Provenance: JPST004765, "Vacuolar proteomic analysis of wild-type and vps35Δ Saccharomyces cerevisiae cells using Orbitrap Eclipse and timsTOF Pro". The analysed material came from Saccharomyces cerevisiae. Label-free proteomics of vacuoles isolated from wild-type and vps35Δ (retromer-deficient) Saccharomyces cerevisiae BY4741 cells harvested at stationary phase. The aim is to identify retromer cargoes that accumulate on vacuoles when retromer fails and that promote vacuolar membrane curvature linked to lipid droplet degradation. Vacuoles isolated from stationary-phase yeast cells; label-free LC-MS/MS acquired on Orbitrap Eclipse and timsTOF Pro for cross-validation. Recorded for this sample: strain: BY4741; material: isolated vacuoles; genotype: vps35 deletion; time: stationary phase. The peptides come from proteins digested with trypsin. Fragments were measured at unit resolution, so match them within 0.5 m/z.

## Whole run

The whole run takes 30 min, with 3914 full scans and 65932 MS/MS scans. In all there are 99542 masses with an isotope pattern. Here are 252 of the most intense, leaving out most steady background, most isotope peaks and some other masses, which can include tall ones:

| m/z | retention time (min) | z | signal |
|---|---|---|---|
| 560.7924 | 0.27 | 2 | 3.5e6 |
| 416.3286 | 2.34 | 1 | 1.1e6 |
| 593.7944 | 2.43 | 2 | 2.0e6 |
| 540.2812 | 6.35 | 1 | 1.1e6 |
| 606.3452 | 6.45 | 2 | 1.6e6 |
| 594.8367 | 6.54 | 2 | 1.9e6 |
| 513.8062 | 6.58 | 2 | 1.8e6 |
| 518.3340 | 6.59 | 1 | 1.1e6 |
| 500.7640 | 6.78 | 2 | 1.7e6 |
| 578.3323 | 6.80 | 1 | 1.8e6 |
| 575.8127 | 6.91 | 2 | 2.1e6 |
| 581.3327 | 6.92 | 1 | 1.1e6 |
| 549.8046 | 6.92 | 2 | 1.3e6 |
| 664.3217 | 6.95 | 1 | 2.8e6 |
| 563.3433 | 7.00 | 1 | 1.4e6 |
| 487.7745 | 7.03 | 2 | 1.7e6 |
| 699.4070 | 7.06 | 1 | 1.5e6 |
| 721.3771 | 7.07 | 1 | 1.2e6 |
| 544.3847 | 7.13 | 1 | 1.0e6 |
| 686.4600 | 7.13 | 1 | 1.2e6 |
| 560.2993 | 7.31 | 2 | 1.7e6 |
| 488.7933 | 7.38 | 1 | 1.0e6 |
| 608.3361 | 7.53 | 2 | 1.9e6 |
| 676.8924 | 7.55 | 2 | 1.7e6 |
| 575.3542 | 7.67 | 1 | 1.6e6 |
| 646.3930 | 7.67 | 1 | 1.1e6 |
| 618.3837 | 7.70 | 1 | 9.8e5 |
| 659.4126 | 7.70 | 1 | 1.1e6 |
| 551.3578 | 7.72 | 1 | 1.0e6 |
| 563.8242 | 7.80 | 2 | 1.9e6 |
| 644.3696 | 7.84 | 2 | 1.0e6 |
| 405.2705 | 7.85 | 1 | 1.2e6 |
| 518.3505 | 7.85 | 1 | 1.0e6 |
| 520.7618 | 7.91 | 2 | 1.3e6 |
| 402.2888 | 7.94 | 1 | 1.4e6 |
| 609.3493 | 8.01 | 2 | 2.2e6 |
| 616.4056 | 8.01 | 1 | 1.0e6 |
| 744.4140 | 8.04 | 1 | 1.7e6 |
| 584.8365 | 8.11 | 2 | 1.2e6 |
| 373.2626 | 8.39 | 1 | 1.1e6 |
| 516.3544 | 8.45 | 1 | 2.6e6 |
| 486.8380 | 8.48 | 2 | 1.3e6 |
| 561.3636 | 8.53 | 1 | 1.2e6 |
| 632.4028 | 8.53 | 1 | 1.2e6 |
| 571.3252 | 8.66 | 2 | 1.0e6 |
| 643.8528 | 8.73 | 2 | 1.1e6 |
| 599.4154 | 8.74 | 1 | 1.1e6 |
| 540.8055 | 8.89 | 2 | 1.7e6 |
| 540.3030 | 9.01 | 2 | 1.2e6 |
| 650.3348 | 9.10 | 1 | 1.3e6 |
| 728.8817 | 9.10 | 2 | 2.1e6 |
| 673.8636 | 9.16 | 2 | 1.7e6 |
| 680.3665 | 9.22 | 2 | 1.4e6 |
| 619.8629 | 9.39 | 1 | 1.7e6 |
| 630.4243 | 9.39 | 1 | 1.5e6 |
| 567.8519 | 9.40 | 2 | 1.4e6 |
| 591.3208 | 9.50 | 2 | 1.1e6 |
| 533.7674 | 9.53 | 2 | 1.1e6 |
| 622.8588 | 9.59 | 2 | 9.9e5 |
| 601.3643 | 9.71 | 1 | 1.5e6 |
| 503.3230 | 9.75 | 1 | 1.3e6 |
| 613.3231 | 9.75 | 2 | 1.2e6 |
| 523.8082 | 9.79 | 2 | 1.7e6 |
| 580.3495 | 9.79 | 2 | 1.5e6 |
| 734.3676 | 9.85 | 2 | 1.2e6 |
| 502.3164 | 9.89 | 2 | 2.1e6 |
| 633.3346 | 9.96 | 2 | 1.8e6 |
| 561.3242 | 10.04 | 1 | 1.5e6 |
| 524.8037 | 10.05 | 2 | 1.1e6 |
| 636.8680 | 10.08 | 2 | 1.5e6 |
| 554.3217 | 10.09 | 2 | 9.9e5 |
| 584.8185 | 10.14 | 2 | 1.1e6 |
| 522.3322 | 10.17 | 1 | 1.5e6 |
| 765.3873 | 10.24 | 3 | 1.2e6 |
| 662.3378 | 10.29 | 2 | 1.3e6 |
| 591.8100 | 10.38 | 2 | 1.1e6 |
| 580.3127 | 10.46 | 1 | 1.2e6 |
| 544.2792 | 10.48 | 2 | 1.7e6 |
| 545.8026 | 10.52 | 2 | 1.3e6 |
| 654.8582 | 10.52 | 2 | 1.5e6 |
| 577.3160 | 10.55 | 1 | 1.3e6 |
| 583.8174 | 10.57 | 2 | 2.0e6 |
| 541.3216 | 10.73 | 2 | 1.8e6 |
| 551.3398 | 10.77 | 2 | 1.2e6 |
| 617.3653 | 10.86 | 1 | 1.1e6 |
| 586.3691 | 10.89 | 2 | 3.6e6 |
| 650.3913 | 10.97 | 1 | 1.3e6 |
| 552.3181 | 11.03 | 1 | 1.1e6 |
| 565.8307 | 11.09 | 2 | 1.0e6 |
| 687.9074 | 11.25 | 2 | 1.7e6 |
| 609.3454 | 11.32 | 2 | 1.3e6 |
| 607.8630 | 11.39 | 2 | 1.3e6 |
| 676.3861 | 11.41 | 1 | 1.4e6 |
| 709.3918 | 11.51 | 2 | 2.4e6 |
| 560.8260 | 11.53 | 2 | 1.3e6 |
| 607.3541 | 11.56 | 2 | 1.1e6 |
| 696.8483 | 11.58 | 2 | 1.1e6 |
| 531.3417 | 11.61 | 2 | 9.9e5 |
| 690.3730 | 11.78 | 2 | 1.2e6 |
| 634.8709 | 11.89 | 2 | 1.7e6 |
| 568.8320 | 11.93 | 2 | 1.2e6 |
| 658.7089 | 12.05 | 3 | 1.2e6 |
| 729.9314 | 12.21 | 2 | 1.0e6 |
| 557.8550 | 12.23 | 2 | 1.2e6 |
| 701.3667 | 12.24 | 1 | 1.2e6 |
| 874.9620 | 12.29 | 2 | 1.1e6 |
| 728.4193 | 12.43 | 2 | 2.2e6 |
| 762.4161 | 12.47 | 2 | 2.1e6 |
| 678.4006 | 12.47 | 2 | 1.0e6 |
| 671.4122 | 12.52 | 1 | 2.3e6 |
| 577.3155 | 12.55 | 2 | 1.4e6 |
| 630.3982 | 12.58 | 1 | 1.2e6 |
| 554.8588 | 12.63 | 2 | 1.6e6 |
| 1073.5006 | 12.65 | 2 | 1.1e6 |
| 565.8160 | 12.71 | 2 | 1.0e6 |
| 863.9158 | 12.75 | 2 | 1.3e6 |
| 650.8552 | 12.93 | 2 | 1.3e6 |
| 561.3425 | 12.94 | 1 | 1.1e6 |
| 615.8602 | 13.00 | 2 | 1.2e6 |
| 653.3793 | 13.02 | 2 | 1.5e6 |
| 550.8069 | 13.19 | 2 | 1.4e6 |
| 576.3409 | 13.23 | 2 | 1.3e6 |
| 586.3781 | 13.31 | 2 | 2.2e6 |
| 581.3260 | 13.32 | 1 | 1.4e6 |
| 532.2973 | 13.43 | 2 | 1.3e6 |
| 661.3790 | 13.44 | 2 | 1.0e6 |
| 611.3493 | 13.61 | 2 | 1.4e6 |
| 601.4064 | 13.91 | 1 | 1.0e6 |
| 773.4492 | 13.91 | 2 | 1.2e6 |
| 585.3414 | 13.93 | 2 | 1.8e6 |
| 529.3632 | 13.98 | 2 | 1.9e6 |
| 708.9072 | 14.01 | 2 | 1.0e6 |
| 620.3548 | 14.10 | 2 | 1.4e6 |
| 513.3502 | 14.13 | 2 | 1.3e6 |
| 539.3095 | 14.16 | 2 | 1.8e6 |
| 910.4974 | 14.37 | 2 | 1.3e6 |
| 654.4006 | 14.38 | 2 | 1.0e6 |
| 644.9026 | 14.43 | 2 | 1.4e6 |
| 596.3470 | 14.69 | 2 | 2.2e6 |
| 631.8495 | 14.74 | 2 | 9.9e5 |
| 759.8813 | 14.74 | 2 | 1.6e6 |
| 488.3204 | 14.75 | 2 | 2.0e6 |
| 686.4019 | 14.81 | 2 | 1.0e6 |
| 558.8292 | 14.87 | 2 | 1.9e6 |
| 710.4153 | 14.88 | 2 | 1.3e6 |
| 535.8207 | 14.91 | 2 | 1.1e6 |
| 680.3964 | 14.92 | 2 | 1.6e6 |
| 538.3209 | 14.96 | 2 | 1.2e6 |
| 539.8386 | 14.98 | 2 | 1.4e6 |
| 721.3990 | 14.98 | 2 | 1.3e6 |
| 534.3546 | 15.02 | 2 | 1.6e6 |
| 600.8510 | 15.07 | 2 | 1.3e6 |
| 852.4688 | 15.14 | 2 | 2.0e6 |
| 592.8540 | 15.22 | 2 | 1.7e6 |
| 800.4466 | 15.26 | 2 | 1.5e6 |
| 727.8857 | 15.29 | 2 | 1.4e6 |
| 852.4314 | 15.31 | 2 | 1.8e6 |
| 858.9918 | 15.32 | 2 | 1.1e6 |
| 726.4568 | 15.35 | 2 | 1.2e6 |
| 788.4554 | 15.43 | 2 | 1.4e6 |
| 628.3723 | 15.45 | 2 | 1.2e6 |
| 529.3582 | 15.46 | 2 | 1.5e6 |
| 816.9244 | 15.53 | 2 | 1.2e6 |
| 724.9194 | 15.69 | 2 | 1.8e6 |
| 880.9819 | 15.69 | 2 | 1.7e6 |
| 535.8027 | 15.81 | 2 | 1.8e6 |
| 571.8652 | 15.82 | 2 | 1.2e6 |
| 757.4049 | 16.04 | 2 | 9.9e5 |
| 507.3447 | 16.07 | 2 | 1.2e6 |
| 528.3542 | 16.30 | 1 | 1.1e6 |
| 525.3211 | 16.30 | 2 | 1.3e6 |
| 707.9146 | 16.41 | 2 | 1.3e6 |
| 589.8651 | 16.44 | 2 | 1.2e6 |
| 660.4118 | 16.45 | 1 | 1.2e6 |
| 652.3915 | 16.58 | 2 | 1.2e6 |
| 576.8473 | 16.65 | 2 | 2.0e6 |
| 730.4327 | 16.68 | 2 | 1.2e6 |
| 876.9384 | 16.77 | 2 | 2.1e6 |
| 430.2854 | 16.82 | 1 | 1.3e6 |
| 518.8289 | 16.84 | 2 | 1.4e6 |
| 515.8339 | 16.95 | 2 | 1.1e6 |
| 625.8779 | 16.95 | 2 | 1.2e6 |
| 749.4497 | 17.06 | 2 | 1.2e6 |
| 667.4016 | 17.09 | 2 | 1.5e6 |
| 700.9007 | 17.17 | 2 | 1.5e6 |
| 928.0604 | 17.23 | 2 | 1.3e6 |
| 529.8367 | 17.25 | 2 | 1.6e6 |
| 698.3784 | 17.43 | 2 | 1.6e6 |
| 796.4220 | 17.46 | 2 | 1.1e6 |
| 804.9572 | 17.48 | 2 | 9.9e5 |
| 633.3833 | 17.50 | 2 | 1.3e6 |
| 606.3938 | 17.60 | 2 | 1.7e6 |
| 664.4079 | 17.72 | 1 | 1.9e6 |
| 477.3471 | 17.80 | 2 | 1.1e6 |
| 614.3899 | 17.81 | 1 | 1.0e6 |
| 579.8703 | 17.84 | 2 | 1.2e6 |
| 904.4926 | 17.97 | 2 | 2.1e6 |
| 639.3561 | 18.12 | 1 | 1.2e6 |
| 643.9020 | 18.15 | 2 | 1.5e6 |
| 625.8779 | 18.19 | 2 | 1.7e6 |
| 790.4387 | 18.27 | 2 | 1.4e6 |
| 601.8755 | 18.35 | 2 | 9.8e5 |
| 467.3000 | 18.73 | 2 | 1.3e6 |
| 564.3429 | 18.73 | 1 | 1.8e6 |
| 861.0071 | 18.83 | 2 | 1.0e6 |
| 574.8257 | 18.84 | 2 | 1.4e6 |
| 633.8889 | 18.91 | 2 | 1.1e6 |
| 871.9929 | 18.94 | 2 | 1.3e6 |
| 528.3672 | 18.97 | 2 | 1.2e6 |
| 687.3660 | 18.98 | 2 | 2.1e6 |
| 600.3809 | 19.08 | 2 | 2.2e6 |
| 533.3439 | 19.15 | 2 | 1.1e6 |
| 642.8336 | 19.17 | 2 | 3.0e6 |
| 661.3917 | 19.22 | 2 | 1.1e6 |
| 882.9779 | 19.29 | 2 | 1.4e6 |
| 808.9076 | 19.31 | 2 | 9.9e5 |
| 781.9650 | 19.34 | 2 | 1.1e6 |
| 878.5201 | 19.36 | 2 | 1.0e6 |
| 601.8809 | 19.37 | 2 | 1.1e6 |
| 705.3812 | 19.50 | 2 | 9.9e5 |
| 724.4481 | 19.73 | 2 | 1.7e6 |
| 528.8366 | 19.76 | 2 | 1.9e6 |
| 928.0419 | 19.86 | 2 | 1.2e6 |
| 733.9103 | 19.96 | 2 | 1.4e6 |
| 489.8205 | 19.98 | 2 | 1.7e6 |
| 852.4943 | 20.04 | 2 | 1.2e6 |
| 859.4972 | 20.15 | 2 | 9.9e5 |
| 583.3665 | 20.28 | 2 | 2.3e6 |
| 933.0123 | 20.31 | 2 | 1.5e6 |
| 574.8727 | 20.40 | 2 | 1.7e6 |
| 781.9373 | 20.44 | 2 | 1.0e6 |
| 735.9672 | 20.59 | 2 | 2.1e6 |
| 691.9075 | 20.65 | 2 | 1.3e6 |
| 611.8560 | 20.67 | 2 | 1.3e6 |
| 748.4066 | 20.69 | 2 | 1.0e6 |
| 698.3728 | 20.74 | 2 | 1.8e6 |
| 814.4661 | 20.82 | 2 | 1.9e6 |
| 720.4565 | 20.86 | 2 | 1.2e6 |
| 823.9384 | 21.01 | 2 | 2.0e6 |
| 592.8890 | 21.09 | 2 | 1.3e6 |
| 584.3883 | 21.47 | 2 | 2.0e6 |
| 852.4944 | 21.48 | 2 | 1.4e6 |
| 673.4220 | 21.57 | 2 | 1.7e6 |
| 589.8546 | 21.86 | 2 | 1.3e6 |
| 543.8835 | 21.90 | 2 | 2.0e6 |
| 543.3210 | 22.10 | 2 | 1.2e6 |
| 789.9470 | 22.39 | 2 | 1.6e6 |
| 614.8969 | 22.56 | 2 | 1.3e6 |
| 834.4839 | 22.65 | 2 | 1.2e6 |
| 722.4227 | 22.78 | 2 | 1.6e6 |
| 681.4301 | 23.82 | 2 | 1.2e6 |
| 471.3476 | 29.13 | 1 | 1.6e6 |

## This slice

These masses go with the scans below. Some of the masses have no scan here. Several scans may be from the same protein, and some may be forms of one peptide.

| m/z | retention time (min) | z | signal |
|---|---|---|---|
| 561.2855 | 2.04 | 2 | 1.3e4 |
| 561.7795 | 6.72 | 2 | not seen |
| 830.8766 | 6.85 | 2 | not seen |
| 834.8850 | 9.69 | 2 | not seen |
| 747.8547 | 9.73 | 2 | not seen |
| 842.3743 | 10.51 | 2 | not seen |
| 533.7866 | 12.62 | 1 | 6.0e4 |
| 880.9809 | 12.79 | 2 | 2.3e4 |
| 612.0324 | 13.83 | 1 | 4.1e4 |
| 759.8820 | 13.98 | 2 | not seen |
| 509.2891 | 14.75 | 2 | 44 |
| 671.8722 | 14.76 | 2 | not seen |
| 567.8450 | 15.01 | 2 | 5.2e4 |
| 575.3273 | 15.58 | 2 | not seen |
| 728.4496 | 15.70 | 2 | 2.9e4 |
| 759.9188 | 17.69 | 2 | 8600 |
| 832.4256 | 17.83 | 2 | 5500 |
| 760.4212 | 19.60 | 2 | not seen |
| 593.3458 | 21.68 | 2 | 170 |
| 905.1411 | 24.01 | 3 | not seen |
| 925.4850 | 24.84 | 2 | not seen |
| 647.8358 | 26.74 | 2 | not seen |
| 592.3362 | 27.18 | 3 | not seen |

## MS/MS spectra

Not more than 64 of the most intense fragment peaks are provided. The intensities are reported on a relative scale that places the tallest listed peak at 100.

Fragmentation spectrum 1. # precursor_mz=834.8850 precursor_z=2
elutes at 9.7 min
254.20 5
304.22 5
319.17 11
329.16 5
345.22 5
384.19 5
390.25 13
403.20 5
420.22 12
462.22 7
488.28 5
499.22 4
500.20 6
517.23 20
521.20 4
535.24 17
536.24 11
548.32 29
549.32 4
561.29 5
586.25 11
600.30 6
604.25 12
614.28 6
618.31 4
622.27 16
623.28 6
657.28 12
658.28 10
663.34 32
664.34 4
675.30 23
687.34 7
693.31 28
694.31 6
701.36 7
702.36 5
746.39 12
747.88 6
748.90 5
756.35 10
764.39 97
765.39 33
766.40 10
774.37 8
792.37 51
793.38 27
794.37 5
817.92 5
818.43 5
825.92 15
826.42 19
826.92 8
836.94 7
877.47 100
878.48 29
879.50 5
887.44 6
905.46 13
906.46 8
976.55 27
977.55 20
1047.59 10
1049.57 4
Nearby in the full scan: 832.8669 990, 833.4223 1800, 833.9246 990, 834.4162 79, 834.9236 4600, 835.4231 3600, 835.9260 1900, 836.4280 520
Fragment matches: y4 at 390.25 | y6 at 548.32 | y7 at 663.34 | y8 at 764.39 | y9 at 877.47 | y10 at 976.55 | y11 at 1047.59 | y16++ at 747.88 | b4 at 319.17 | b5 at 420.22 | b6 at 535.24 | b7 at 622.27 | b8 at 693.31 | b9 at 792.37 | b10 at 905.46 | y8-H2O at 746.39 | b5-NH3 at 403.20 | b6-H2O at 517.23 | b7-H2O at 604.25 | b8-H2O at 675.30 | b9-H2O at 774.37 | b10-H2O at 887.44 | parent-H2O++ at 825.92 | y6 isotope at 549.32 | b7 isotope at 623.28 | y7 isotope at 664.34 | b8 isotope at 694.31 | y8 isotope at 765.39 | b9 isotope at 793.38 | y9 isotope at 878.48 | b10 isotope at 906.46 | y10 isotope at 977.55
Candidates:
  SSGSTDSAVITDGTSGAR (prob. 99%)
Source protein: Transcriptional regulator MIT1 (MIT1, P40002)

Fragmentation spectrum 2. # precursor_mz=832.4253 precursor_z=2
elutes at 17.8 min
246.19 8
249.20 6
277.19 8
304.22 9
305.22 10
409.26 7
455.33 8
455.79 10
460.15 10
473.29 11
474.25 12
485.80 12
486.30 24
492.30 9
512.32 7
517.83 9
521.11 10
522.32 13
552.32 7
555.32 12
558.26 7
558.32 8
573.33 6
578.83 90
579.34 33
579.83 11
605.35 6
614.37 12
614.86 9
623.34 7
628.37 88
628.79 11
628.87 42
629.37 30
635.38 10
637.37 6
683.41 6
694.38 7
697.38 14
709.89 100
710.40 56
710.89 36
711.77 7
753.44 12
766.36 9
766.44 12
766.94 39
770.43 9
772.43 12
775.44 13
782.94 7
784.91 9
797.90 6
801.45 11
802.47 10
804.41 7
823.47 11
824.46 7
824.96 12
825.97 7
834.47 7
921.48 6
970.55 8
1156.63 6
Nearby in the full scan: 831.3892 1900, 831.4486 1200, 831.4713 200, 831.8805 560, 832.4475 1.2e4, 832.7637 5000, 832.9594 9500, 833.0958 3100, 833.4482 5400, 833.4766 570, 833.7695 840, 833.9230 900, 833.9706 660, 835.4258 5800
Fragment matches: y2 at 246.19 | y3 at 409.26 | y5 at 623.34 | y6 at 694.38 | b2 at 304.22 | b5 at 683.41 | b6 at 770.43 | b8 at 970.55 | b8++ at 485.80 | b10 at 1156.63 | b10++ at 578.83 | b11++ at 628.37 | b12++ at 709.89 | b13++ at 766.44 | y5-H2O at 605.35 | b4-H2O at 552.32 | b6-NH3 at 753.44 | parent-H2O++ at 823.47
Candidates:
  FRHELSSLADVYIN (prob. 99%)
Source protein: Phosphoglycerate kinase (PGK1, P00560)

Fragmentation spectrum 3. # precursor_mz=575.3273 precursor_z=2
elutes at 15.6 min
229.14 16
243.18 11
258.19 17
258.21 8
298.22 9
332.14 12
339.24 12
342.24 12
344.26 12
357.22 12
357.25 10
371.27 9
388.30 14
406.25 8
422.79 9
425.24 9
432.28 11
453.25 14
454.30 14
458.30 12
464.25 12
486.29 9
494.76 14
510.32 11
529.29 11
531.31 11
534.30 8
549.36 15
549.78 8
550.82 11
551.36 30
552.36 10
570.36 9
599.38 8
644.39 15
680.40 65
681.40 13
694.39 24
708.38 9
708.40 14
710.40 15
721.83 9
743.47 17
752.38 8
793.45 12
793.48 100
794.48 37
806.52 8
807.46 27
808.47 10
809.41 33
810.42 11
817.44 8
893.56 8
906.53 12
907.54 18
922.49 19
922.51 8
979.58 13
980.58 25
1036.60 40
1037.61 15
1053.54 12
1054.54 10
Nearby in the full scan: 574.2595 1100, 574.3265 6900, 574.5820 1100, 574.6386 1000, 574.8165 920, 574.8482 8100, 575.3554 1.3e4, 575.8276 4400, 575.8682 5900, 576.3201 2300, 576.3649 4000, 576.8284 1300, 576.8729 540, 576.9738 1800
Fragment matches: y3 at 388.30 | y4 at 551.36 | y5 at 680.40 | y6 at 793.48 | y8 at 979.58 | y9 at 1036.60 | b3 at 258.19 | b4 at 357.22 | b6 at 599.38 | y2-NH3 at 243.18 | y3-NH3 at 371.27 | y4-NH3 at 534.30 | b4-H2O at 339.24 | y4 isotope at 552.36 | y5 isotope at 681.40 | y6 isotope at 794.48 | y9 isotope at 1037.61
Candidates:
  IGSVIEYQIK (prob. 99%)
Source protein: Maintenance of mitochondrial morphology protein 1 (MMM1, P41800)

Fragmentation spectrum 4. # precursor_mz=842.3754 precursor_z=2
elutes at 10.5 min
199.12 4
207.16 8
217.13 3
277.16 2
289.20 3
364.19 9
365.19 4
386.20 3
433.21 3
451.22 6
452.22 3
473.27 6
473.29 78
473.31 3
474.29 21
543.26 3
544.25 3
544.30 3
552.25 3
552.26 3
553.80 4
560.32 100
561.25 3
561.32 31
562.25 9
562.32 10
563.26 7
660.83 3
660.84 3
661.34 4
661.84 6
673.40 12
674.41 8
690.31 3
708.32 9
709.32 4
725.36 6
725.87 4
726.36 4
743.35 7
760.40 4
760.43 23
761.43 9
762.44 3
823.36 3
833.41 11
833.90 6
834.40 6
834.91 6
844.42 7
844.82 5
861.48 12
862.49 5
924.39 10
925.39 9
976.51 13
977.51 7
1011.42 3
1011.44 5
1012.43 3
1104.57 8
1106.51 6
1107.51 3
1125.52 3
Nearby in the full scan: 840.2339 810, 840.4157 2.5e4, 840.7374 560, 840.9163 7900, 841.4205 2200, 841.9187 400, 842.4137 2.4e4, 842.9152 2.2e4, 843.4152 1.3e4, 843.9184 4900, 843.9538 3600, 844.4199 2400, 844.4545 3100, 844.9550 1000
Fragment matches: y2 at 289.20 | y4 at 473.29 | y5 at 560.32 | y6 at 673.40 | y7 at 760.43 | y8 at 861.48 | y9 at 976.51 | y10 at 1104.57 | y12++ at 660.83 | y13++ at 725.36 | b3 at 364.19 | b4 at 451.22 | b6 at 708.32 | b7 at 823.36 | b8 at 924.39 | b9 at 1011.44 | y5-NH3 at 543.26 | y7-NH3 at 743.35 | y8-NH3 at 844.42 | b2-H2O at 217.13 | b4-H2O at 433.21 | b6-H2O at 690.31 | b10-H2O at 1106.51 | a2 at 207.16 | a5 at 552.25 | parent-H2O++ at 833.41 | y5 isotope at 561.25 | b6 isotope at 709.32 | y7 isotope at 761.43 | y8 isotope at 862.49 | y9 isotope at 977.51 | b9 isotope at 1012.43
Candidates:
  SFESEQDTSISPSNR (prob. 99%)
Source protein: Transcriptional regulator MIT1 (MIT1, P40002)

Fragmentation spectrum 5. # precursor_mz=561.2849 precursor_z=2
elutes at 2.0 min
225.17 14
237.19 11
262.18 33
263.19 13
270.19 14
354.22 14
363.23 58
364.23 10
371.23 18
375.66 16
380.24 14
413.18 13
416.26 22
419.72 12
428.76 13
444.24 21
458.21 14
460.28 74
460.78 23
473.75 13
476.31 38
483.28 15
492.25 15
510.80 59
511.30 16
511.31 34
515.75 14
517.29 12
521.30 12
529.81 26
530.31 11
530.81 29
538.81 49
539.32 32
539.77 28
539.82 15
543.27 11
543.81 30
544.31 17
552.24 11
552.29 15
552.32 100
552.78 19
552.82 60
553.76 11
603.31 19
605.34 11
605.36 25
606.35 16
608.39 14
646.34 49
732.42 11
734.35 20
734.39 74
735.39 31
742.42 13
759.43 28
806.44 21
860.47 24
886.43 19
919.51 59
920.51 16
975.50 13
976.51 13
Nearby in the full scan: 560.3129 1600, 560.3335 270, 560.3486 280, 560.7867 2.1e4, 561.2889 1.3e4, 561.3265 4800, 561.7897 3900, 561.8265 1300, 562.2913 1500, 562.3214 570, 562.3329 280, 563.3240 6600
Fragment matches: y2 at 262.18 | y3 at 363.23 | y4 at 476.31 | y5 at 605.36 | y6 at 734.39 | y7 at 919.51 | y7++ at 460.28 | y8++ at 510.80 | b4 at 517.29 | b5 at 646.34 | b6 at 759.43 | b7 at 860.47 | b8 at 975.50 | b3-NH3 at 371.23 | b6-NH3 at 742.42 | parent-H2O++ at 552.32 | y3 isotope at 364.23 | y6 isotope at 735.39 | y7 isotope at 920.51
Candidates:
  TTK[+57.0215]EEITDK (prob. 90%)
Source protein: V-type proton ATPase subunit F (VMA7, P39111)

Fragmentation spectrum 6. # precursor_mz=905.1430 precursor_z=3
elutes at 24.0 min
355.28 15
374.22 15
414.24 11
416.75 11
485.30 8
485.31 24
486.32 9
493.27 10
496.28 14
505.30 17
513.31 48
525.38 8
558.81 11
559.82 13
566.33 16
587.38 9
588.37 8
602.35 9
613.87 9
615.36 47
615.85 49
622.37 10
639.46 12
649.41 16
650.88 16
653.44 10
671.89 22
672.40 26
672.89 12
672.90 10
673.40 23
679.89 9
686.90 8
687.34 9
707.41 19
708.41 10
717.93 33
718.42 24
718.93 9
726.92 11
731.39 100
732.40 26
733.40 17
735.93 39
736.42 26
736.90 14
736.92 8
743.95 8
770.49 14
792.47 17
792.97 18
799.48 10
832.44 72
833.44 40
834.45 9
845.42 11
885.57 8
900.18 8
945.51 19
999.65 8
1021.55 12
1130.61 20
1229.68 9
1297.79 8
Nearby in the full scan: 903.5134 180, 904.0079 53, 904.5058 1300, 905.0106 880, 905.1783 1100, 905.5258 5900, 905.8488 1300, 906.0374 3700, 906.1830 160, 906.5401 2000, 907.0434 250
Fragment matches: y4 at 505.30 | y6 at 731.39 | y7 at 832.44 | y7++ at 416.75 | y8 at 945.51 | y10 at 1130.61 | y11++ at 622.37 | y12++ at 650.88 | y15++ at 799.48 | b8 at 845.42 | b12 at 1229.68 | b13++ at 671.89 | b14++ at 707.41 | b15++ at 735.93 | b16++ at 792.47 | b15-H2O++ at 726.92 | a6 or b12++ at 615.36 | y6 isotope at 732.40 | y7 isotope at 833.44
Candidates:
  VIADEDTTTGLLLAGIGQITPETQEK (prob. 90%)
Source protein: V-type proton ATPase subunit F (VMA7, P39111)

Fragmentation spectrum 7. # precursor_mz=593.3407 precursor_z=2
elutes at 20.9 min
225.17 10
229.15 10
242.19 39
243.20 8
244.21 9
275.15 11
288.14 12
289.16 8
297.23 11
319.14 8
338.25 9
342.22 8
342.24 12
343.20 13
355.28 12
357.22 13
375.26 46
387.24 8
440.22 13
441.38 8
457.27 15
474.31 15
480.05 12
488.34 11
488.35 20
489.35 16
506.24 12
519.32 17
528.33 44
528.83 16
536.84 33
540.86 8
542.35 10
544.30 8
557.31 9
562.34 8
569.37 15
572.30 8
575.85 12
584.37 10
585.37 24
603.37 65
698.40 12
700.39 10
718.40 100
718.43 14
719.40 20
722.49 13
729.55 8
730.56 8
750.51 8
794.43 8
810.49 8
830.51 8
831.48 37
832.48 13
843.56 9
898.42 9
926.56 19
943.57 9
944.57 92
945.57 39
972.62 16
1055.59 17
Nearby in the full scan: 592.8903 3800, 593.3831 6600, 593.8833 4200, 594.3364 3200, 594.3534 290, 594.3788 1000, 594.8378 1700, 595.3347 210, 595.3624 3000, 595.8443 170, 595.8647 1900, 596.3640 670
Fragment matches: y3 at 375.26 | y4 at 488.35 | y5 at 603.37 | y6 at 718.40 | y7 at 831.48 | y8 at 944.57 | y9++ at 536.84 | b2 at 242.19 | b3 at 355.28 | b6 at 698.40 | y2-H2O at 244.21 | y3-H2O at 357.22 | y6-H2O at 700.39 | y8-H2O at 926.56 | y9-NH3 at 1055.59 | b2-NH3 at 225.17 | b3-NH3 at 338.25 | b7-NH3 at 794.43 | parent-H2O++ at 584.37 | y7 isotope at 832.48 | y8 isotope at 945.57
Candidates:
  IQLIDN[+0.9840]LLDK (prob. 95%)
Source protein: Phosphoglycerate kinase (PGK1, P00560)

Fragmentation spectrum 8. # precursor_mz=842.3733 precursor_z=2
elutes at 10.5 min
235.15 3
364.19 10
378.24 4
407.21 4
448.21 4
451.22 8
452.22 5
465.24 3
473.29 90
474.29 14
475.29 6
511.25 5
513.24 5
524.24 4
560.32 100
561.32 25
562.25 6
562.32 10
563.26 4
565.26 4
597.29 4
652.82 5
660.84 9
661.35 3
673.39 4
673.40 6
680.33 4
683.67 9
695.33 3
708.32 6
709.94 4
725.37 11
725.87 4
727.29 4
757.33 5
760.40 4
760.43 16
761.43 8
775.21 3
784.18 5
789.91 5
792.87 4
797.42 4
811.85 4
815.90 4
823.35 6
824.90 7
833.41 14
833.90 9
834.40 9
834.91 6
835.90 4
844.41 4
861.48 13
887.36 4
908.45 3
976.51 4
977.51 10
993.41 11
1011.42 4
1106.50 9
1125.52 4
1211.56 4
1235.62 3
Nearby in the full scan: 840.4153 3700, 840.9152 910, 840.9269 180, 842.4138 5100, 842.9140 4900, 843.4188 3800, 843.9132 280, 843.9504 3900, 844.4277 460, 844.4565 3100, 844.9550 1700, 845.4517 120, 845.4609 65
The same precursor as scan 4 and at about the same time. Shared peaks include that scan's y4, y5, y6, y7, y8, y9, y12++ and y13++.
Fragment matches: y4 at 473.29 | y5 at 560.32 | y6 at 673.40 | y7 at 760.43 | y8 at 861.48 | y9 at 976.51 | y12++ at 660.84 | y13++ at 725.37 | b2 at 235.15 | b3 at 364.19 | b4 at 451.22 | b6 at 708.32 | b7 at 823.35 | b9 at 1011.42 | b11 at 1211.56 | y8-NH3 at 844.41 | b9-H2O at 993.41 | b10-H2O at 1106.50 | a6 at 680.33 | parent-H2O++ at 833.41 | y4 isotope at 474.29 | y5 isotope at 561.32 | y7 isotope at 761.43
Candidates:
  SFESEQDTSISPSNR (prob. 99%)
Source protein: Transcriptional regulator MIT1 (MIT1, P40002)

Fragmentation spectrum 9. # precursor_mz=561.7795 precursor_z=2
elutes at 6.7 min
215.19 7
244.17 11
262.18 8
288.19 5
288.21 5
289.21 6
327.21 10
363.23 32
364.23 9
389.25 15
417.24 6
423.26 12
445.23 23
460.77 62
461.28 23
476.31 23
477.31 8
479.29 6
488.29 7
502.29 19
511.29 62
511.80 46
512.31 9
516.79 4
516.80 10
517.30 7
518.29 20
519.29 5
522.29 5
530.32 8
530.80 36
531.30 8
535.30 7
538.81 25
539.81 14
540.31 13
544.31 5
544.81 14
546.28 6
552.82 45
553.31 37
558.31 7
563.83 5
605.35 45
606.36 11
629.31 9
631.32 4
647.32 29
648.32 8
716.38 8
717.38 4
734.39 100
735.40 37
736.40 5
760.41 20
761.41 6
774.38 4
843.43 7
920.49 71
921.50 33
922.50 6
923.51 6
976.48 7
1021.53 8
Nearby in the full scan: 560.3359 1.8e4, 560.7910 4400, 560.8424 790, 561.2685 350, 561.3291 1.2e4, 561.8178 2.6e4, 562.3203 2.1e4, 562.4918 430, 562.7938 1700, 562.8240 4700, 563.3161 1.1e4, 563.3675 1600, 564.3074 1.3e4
Relative to scan 5, the neutral mass is about 0.99 Da heavier. Recurring here: that scan's y2, y3, y4, y5, y6, y7++ and y8++.
Fragment matches: y2 at 262.18 | y3 at 363.23 | y4 at 476.31 | y5 at 605.35 | y6 at 734.39 | y7 at 920.49 | y7++ at 460.77 | y8 at 1021.53 | y8++ at 511.29 | b3 at 389.25 | b4 at 518.29 | b5 at 647.32 | b6 at 760.41 | b8 at 976.48 | y2-H2O at 244.17 | y6-H2O at 716.38 | y8-H2O++ at 502.29 | b5-H2O at 629.31 | b7-H2O at 843.43 | parent-H2O++ at 552.82 | y3 isotope at 364.23 | y4 isotope at 477.31 | b4 isotope at 519.29 | y5 isotope at 606.36 | b5 isotope at 648.32 | y6 isotope at 735.40 | b6 isotope at 761.41 | y7 isotope at 921.50
Candidates:
  TTK[+58.0055]EEITDK (prob. 75%)
Source protein: V-type proton ATPase subunit F (VMA7, P39111), if the peptide is right

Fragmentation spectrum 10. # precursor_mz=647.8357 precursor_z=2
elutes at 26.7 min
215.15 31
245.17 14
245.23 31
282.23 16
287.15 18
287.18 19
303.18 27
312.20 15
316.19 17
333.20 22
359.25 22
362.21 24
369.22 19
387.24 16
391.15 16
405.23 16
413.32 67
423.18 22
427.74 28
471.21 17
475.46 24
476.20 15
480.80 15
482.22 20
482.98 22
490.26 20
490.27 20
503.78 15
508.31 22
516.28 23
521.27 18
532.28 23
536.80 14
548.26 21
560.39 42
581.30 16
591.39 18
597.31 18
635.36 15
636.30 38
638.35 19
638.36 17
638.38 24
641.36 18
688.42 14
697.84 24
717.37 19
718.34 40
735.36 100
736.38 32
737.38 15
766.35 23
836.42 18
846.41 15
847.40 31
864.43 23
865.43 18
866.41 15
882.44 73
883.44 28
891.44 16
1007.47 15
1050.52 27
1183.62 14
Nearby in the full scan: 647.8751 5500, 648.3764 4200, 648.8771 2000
Fragment matches: y2 at 245.23 | y3 at 316.19 | y4 at 413.32 | y5 at 560.39 | y8 at 846.41 | b2 at 215.15 | b7 at 735.36 | b8 at 882.44 | b10 at 1050.52 | b5-H2O at 532.28 | b7-H2O at 717.37 | b7-NH3 at 718.34 | b8-H2O at 864.43 | b7 isotope at 736.38 | b8 isotope at 883.44
Candidates:
  VDSFTNAFPAIL (prob. 99%)
Source protein: V-type proton ATPase subunit F (VMA7, P39111)

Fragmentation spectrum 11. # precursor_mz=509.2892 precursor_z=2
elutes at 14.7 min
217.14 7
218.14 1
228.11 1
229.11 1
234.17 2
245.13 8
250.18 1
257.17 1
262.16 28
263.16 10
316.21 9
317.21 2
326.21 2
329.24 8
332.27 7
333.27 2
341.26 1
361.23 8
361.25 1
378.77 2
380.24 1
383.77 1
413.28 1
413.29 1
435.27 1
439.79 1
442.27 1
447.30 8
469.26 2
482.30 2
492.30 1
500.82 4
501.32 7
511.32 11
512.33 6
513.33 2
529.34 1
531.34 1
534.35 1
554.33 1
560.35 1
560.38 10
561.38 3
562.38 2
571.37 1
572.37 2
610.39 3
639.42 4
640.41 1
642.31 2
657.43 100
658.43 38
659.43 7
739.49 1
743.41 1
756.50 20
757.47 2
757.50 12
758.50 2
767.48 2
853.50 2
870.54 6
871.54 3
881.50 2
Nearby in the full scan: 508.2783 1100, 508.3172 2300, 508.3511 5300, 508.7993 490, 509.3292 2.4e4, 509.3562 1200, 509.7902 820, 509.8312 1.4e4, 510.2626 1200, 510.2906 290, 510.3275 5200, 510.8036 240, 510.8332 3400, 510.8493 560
Fragment matches: y3 at 332.27 | y4 at 447.30 | y5 at 560.38 | y6 at 657.43 | y6++ at 329.24 | y7 at 756.50 | y7++ at 378.77 | y8 at 870.54 | b2 at 262.16 | b3 at 361.23 | b8 at 871.54 | y6-H2O at 639.42 | b2-NH3 at 245.13 | a2 at 234.17 | y5 isotope at 561.38 | y6 isotope at 658.43 | y7 isotope at 757.47
Candidates:
  FNVPLDGKK (prob. 99%)
Source protein: Phosphoglycerate kinase (PGK1, P00560)

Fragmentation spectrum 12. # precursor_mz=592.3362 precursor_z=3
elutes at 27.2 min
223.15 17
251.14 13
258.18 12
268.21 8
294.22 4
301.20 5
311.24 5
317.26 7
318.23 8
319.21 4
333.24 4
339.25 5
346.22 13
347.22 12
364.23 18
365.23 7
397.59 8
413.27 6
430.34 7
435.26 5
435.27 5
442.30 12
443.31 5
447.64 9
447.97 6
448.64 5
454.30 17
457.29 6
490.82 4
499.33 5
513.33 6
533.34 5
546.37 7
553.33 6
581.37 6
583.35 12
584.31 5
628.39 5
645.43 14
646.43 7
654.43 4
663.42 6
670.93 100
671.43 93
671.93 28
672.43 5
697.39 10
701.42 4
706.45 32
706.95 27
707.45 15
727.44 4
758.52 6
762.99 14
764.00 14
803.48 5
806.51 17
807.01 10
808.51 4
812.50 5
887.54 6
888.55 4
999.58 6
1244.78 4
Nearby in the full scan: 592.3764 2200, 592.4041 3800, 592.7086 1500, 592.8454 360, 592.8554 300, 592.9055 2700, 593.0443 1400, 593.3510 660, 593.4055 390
Fragment matches: y3 at 317.26 | y4 at 430.34 | y6 at 645.43 | y7 at 758.52 | y8 at 887.54 | y12++ at 670.93 | y12+++ at 447.64 | y13++ at 706.45 | y14++ at 762.99 | b2 at 251.14 | b3 at 364.23 | b4 at 435.27 | y4-NH3 at 413.27 | y5-H2O at 499.33 | y6-NH3 at 628.39 | y13-H2O++ at 697.39 | b3-H2O at 346.22 | b9-H2O at 999.58 | a2 at 223.15 | y6 isotope at 646.43
Candidates:
  YSLAPVAK[+58.0055]ELQSLLGK (prob. 65%)
Source protein: Phosphoglycerate kinase (PGK1, P00560), if the peptide is right

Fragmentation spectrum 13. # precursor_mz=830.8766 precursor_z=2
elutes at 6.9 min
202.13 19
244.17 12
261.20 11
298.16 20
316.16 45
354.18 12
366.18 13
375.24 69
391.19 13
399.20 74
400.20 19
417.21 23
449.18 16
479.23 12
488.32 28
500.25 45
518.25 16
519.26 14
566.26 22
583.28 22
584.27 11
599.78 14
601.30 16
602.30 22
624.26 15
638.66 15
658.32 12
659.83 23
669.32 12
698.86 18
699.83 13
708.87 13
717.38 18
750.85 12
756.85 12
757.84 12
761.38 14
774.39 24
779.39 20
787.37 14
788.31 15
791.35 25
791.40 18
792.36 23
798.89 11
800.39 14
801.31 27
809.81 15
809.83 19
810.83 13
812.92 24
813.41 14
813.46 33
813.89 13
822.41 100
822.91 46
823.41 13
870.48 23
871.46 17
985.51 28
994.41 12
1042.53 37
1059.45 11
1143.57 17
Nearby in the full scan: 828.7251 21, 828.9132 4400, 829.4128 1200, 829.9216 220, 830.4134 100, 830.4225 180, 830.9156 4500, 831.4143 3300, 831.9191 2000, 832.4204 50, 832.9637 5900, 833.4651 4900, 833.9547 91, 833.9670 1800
Fragment matches: y2 at 261.20 | y3 at 375.24 | y4 at 488.32 | y7 at 813.46 | y8 at 870.48 | y9 at 985.51 | y10 at 1042.53 | y11 at 1143.57 | b3 at 316.16 | b4 at 417.21 | b5 at 518.25 | b8 at 791.35 | b11 at 1059.45 | y2-NH3 at 244.17 | b3-H2O at 298.16 | b4-H2O at 399.20 | b5-H2O at 500.25 | b6-H2O at 601.30 | b7-H2O at 658.32 | b6-NH3 or y5 at 602.30
Candidates:
  NNSTTTGN[+0.9840]GPNNINNK (prob. 90%)
Source protein: Transcriptional regulator MIT1 (MIT1, P40002)

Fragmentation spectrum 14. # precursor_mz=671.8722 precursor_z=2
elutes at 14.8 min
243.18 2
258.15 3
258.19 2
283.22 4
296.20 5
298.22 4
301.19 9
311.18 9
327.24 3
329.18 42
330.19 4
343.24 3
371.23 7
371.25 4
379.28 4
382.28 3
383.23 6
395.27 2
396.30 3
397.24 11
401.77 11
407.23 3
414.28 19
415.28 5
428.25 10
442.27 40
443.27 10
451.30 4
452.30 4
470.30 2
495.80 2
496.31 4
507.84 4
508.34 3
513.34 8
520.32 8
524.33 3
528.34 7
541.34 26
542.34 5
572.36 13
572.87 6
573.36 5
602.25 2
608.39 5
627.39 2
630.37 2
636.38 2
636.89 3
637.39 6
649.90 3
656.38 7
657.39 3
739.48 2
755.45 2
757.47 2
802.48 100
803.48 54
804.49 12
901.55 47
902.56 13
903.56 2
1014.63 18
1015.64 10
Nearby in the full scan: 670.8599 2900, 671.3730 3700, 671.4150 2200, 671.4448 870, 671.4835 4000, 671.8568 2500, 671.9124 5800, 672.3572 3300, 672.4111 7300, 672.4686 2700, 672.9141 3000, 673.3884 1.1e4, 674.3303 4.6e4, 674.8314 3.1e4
Fragment matches: y3 at 407.23 | y4 at 520.32 | y6 at 802.48 | y6++ at 401.77 | y7 at 901.55 | y7++ at 451.30 | y8 at 1014.63 | y8++ at 507.84 | y9++ at 572.36 | y11++ at 636.38 | b4 at 329.18 | b5 at 442.27 | b6 at 541.34 | y2-H2O at 258.15 | b4-H2O at 311.18 | a4 at 301.19 | a5 at 414.28 | a6 at 513.34 | b5 isotope at 443.27 | b6 isotope at 542.34 | y6 isotope at 803.48 | y7 isotope at 902.56 | y8 isotope at 1015.64
Candidates:
  AGAEIVPK[+57.0215]LMEK (prob. 70%)
Source protein: Phosphoglycerate kinase (PGK1, P00560), if the peptide is right

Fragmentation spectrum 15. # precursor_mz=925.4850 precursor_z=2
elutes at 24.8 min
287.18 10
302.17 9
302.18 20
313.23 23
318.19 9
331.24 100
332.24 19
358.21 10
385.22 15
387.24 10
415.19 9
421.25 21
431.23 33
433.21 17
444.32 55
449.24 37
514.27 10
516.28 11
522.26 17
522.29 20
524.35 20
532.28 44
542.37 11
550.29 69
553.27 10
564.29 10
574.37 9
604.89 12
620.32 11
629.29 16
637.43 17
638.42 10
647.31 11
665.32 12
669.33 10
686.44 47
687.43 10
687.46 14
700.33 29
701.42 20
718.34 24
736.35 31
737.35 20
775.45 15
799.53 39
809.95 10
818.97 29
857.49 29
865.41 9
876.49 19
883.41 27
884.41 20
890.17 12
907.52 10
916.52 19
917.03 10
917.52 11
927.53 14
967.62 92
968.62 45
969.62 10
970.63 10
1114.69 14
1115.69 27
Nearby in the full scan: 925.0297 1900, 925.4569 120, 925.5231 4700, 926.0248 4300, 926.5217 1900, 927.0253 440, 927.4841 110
Fragment matches: y3 at 331.24 | y4 at 444.32 | y6 at 686.44 | y7 at 799.53 | y9 at 967.62 | y10 at 1114.69 | b3 at 302.18 | b4 at 449.24 | b5 at 550.29 | b6 at 665.32 | b7 at 736.35 | b8 at 883.41 | y3-H2O at 313.23 | b4-H2O at 431.23 | b5-H2O at 532.28 | b6-H2O at 647.31 | b7-H2O at 718.34 | b8-H2O at 865.41 | a4 at 421.25 | a5 at 522.29 | parent-H2O++ at 916.52 | y6 isotope at 687.43 | y9 isotope at 968.62
Candidates:
  VDSFTN[+0.9840]AFPAILEIPSK (prob. 98%)
Source protein: V-type proton ATPase subunit F (VMA7, P39111)

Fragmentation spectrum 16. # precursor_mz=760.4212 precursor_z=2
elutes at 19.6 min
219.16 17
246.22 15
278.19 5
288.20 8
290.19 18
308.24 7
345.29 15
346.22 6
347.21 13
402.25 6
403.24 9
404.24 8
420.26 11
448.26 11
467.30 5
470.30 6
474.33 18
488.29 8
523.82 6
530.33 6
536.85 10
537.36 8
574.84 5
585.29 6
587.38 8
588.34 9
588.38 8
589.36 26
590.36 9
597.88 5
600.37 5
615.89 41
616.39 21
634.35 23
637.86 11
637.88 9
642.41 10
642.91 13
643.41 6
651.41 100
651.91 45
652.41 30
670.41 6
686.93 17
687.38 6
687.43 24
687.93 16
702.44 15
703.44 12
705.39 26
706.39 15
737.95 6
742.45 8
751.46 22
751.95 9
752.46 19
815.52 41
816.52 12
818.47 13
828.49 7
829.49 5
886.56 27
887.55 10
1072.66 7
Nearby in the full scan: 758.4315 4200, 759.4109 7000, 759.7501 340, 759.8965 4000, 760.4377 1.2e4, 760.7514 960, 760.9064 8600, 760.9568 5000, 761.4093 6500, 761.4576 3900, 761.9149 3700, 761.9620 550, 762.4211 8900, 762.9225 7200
Fragment matches: y2 at 246.22 | y3 at 345.29 | y4 at 474.33 | y5 at 589.36 | y6 at 702.44 | y7 at 815.52 | y8 at 886.56 | y9 at 1072.66 | y9++ at 536.85 | y10++ at 587.38 | y11++ at 615.89 | y12++ at 651.41 | y13++ at 686.93 | b2 at 219.16 | b3 at 290.19 | b4 at 347.21 | b5 at 448.26 | b6 at 634.35 | b7 at 705.39 | b8 at 818.47 | b10++ at 523.82 | b11++ at 588.34 | b12++ at 637.86 | b6-H2O at 616.39 | a5 at 420.26 | parent-H2O++ at 751.46 | y5 isotope at 590.36 | b7 isotope at 706.39 | y7 isotope at 816.52 | y8 isotope at 887.55
Candidates:
  FAAGTK[+58.0055]ALLDEVVK (prob. 75%)
Source protein: Phosphoglycerate kinase (PGK1, P00560), if the peptide is right

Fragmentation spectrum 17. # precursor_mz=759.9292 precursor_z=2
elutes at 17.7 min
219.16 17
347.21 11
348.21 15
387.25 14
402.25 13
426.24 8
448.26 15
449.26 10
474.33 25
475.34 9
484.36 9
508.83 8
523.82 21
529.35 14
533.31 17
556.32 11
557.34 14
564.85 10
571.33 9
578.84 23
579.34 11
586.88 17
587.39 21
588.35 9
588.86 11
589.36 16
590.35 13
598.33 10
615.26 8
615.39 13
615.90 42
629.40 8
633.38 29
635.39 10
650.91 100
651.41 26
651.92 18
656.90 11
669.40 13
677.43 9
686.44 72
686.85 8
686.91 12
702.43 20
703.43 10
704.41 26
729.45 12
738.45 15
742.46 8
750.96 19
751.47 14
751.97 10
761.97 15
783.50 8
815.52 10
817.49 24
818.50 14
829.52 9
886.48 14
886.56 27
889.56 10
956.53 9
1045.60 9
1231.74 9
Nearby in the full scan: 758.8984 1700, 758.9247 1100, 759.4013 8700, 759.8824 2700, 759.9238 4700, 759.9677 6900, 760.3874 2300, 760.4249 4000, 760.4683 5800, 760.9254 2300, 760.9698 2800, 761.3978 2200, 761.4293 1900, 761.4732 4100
Fragment matches: y4 at 474.33 | y5 at 589.36 | y6 at 702.43 | y7 at 815.52 | y8 at 886.56 | y10++ at 586.88 | y12++ at 650.91 | b2 at 219.16 | b4 at 347.21 | b5 at 448.26 | b6 at 633.38 | b7 at 704.41 | b8 at 817.49 | b10 at 1045.60 | y5-H2O at 571.33 | b6-H2O at 615.39 | y13++ or b7-H2O at 686.44 | parent-H2O++ at 750.96 | y4 isotope at 475.34 | y6 isotope at 703.43 | b8 isotope at 818.50
Candidates:
  FAAGTK[+57.0215]ALLDEVVK (prob. 90%)
Source protein: Phosphoglycerate kinase (PGK1, P00560)

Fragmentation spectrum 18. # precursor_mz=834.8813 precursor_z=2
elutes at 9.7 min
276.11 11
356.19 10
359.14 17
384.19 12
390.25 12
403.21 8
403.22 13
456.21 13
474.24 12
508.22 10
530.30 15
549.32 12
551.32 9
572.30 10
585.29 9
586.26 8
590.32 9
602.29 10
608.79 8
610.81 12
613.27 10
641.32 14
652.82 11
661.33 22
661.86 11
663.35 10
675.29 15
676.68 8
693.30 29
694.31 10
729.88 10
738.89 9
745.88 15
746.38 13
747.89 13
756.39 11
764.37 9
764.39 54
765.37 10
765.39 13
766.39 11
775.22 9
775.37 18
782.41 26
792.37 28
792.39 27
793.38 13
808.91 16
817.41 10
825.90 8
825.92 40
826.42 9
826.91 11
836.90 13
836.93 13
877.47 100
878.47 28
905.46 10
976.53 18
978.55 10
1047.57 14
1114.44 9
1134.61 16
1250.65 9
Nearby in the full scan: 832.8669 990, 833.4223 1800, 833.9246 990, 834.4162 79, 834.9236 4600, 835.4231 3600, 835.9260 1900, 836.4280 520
The same precursor as scan 1 and at about the same time. Recurring here: scan 1's b10, y4, y7, y8, y9, y10, y11 and y16++.
Fragment matches: y4 at 390.25 | y7 at 663.35 | y8 at 764.39 | y9 at 877.47 | y10 at 976.53 | y11 at 1047.57 | y12 at 1134.61 | y16++ at 747.89 | b8 at 693.30 | b9 at 792.37 | b10 at 905.46 | y5-NH3 at 474.24 | y6-H2O at 530.30 | y8-H2O at 746.38 | b8-H2O at 675.29 | a11 at 978.55 | parent-H2O++ at 825.92 | b8 isotope at 694.31 | y8 isotope at 765.37 | y9 isotope at 878.47
Candidates:
  SSGSTDSAVITDGTSGAR (prob. 90%)
Source protein: Transcriptional regulator MIT1 (MIT1, P40002)

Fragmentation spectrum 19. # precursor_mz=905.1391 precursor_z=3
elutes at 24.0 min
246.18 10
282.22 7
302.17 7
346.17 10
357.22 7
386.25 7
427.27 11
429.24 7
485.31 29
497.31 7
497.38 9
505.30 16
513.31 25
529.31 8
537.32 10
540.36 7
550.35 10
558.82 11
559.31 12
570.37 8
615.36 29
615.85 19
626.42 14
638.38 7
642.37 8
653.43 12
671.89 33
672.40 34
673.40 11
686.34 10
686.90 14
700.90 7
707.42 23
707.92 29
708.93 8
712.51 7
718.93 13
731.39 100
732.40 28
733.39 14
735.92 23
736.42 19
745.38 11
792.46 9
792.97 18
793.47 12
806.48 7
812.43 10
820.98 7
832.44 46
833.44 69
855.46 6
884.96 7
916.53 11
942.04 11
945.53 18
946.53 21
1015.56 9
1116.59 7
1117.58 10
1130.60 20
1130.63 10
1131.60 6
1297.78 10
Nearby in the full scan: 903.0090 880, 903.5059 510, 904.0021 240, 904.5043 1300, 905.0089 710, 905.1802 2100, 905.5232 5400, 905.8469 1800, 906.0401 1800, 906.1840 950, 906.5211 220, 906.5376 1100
The same precursor as scan 6 and at about the same time. Shared peaks include scan 6's b14++, b15++, b16++, y4, y6, y7, y8 and y10.
Fragment matches: y4 at 505.30 | y6 at 731.39 | y7 at 832.44 | y8 at 945.53 | y9++ at 537.32 | y10 at 1130.60 | y13++ at 686.34 | b9 at 946.53 | b11 at 1116.59 | b13++ at 671.89 | b14++ at 707.42 | b15++ at 735.92 | b16++ at 792.46 | b17++ at 820.98 | y3-H2O at 386.25 | a6 or b12++ at 615.36 | y6 isotope at 732.40
Candidates:
  VIADEDTTTGLLLAGIGQITPETQEK (prob. 90%)
Source protein: V-type proton ATPase subunit F (VMA7, P39111)

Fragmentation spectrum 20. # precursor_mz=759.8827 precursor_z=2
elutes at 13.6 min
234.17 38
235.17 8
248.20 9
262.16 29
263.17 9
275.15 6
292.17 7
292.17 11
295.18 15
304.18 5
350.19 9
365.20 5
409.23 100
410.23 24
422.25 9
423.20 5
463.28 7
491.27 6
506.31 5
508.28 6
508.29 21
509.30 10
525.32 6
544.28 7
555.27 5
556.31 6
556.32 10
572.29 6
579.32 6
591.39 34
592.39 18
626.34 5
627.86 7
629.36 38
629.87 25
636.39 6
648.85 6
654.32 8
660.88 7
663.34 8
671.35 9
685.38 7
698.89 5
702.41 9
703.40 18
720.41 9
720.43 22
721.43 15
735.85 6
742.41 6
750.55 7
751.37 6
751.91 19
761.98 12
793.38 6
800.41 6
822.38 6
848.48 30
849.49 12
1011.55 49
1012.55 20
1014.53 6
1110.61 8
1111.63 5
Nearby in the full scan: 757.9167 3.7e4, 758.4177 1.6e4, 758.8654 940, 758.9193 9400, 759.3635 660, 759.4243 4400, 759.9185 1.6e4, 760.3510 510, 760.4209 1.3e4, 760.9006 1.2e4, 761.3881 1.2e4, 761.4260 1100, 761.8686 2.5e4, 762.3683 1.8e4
Fragment matches: y2 at 248.20 | y5 at 591.39 | y6 at 720.43 | y7 at 848.48 | y8 at 1011.55 | y8++ at 506.31 | y9 at 1110.61 | y10++ at 629.36 | b2 at 262.16 | b3 at 409.23 | b4 at 508.29 | b5 at 671.35 | y6-H2O at 702.41 | b4-NH3 at 491.27 | b5-NH3 at 654.32 | a2 at 234.17 | b3 isotope at 410.23 | y7 isotope at 849.49 | y8 isotope at 1012.55 | y9 isotope at 1111.63
Candidates:
  NFFVYQEGK[+57.0215]TTK (prob. 70%)
Source protein: V-type proton ATPase subunit F (VMA7, P39111), if the peptide is right

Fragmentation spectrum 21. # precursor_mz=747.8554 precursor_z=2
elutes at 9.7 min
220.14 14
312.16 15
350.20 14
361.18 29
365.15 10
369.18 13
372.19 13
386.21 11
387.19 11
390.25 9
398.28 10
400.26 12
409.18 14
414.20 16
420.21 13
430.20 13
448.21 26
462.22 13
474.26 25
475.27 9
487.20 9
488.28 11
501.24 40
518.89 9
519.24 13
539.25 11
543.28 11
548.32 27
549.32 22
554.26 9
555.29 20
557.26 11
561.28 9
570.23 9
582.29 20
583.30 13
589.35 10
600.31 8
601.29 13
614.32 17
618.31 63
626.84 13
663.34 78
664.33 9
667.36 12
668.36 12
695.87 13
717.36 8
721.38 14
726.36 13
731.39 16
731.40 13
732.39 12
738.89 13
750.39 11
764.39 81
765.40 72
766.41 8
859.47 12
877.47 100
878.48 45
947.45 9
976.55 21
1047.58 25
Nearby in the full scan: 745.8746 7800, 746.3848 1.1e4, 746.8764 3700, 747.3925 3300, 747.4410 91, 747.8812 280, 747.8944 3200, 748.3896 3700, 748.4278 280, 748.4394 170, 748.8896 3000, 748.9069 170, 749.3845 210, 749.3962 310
Relative to scan 18, this peptide measures about 174.05 Da lighter. Recurring here: that scan's y4, y7, y8, y9, y10 and y11. Moved by the same mass: scan 18's b8 to 519.24 (b6 here), b9 to 618.31 (b7 here), b10 to 731.39 (b8 here).
Fragment matches: y4 at 390.25 | y6 at 548.32 | y7 at 663.34 | y8 at 764.39 | y9 at 877.47 | y10 at 976.55 | y11 at 1047.58 | b4 at 361.18 | b5 at 448.21 | b6 at 519.24 | b7 at 618.31 | b8 at 731.39 | b10 at 947.45 | y4-H2O at 372.19 | y5-NH3 at 474.26 | y9-H2O at 859.47 | b5-H2O at 430.20 | b6-H2O at 501.24 | b7-H2O at 600.31 | a5 at 420.21 | parent-H2O++ at 738.89 | y5-NH3 isotope at 475.27 | y7 isotope at 664.33 | y9 isotope at 878.48
Candidates:
  GSTDSAVITDGTSGAR (prob. 99%)
Source protein: Transcriptional regulator MIT1 (MIT1, P40002)

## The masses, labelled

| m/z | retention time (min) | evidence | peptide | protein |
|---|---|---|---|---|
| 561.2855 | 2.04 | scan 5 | TTK[+57.0215]EEITDK | VMA7 |
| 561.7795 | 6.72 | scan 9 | TTK[+58.0055]EEITDK (uncertain) | VMA7, if the peptide is right |
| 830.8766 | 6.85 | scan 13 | NNSTTTGN[+0.9840]GPNNINNK | MIT1 |
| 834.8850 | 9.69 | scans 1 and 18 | SSGSTDSAVITDGTSGAR | MIT1 |
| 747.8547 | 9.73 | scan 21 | GSTDSAVITDGTSGAR | MIT1 |
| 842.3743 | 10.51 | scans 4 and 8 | SFESEQDTSISPSNR | MIT1 |
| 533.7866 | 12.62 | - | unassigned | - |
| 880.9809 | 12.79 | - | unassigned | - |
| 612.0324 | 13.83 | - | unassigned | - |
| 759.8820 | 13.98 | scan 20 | NFFVYQEGK[+57.0215]TTK (uncertain) | VMA7, if the peptide is right |
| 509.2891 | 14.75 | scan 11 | FNVPLDGKK | PGK1 |
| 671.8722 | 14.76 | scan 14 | AGAEIVPK[+57.0215]LMEK (uncertain) | PGK1, if the peptide is right |
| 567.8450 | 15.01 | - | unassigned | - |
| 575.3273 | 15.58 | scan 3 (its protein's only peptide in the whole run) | IGSVIEYQIK | MMM1 (rests on one peptide) |
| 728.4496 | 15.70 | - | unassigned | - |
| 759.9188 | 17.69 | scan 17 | FAAGTK[+57.0215]ALLDEVVK | PGK1 |
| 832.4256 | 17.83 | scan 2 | FRHELSSLADVYIN | PGK1 |
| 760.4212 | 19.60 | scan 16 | FAAGTK[+58.0055]ALLDEVVK (uncertain) | PGK1, if the peptide is right |
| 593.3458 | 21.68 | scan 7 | IQLIDN[+0.9840]LLDK | PGK1 |
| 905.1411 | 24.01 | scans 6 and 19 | VIADEDTTTGLLLAGIGQITPETQEK | VMA7 |
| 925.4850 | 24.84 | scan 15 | VDSFTN[+0.9840]AFPAILEIPSK | VMA7 |
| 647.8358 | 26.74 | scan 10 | VDSFTNAFPAIL | VMA7 |
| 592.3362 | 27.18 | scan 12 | YSLAPVAK[+58.0055]ELQSLLGK (uncertain) | PGK1, if the peptide is right |

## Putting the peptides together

- Scans 1, 4, 8, 13, 18 and 21: 4 peptides of Transcriptional regulator MIT1 (MIT1, P40002). These scans cover residues 97-114, 142-156 and 234-249 of its 666 residues.
- Scans 2, 7, 11 and 17: 4 peptides of Phosphoglycerate kinase (PGK1, P00560). These scans cover residues 25-33, 148-161, 219-228 and 346-359 of its 416 residues. Scans 12, 14 and 16 may belong here too.
- Scans 5, 6, 10, 15 and 19: 4 peptides of V-type proton ATPase subunit F (VMA7, P39111). These scans cover residues 10-35, 45-53 and 81-97 of its 118 residues. Scans 9 and 20 may belong here too.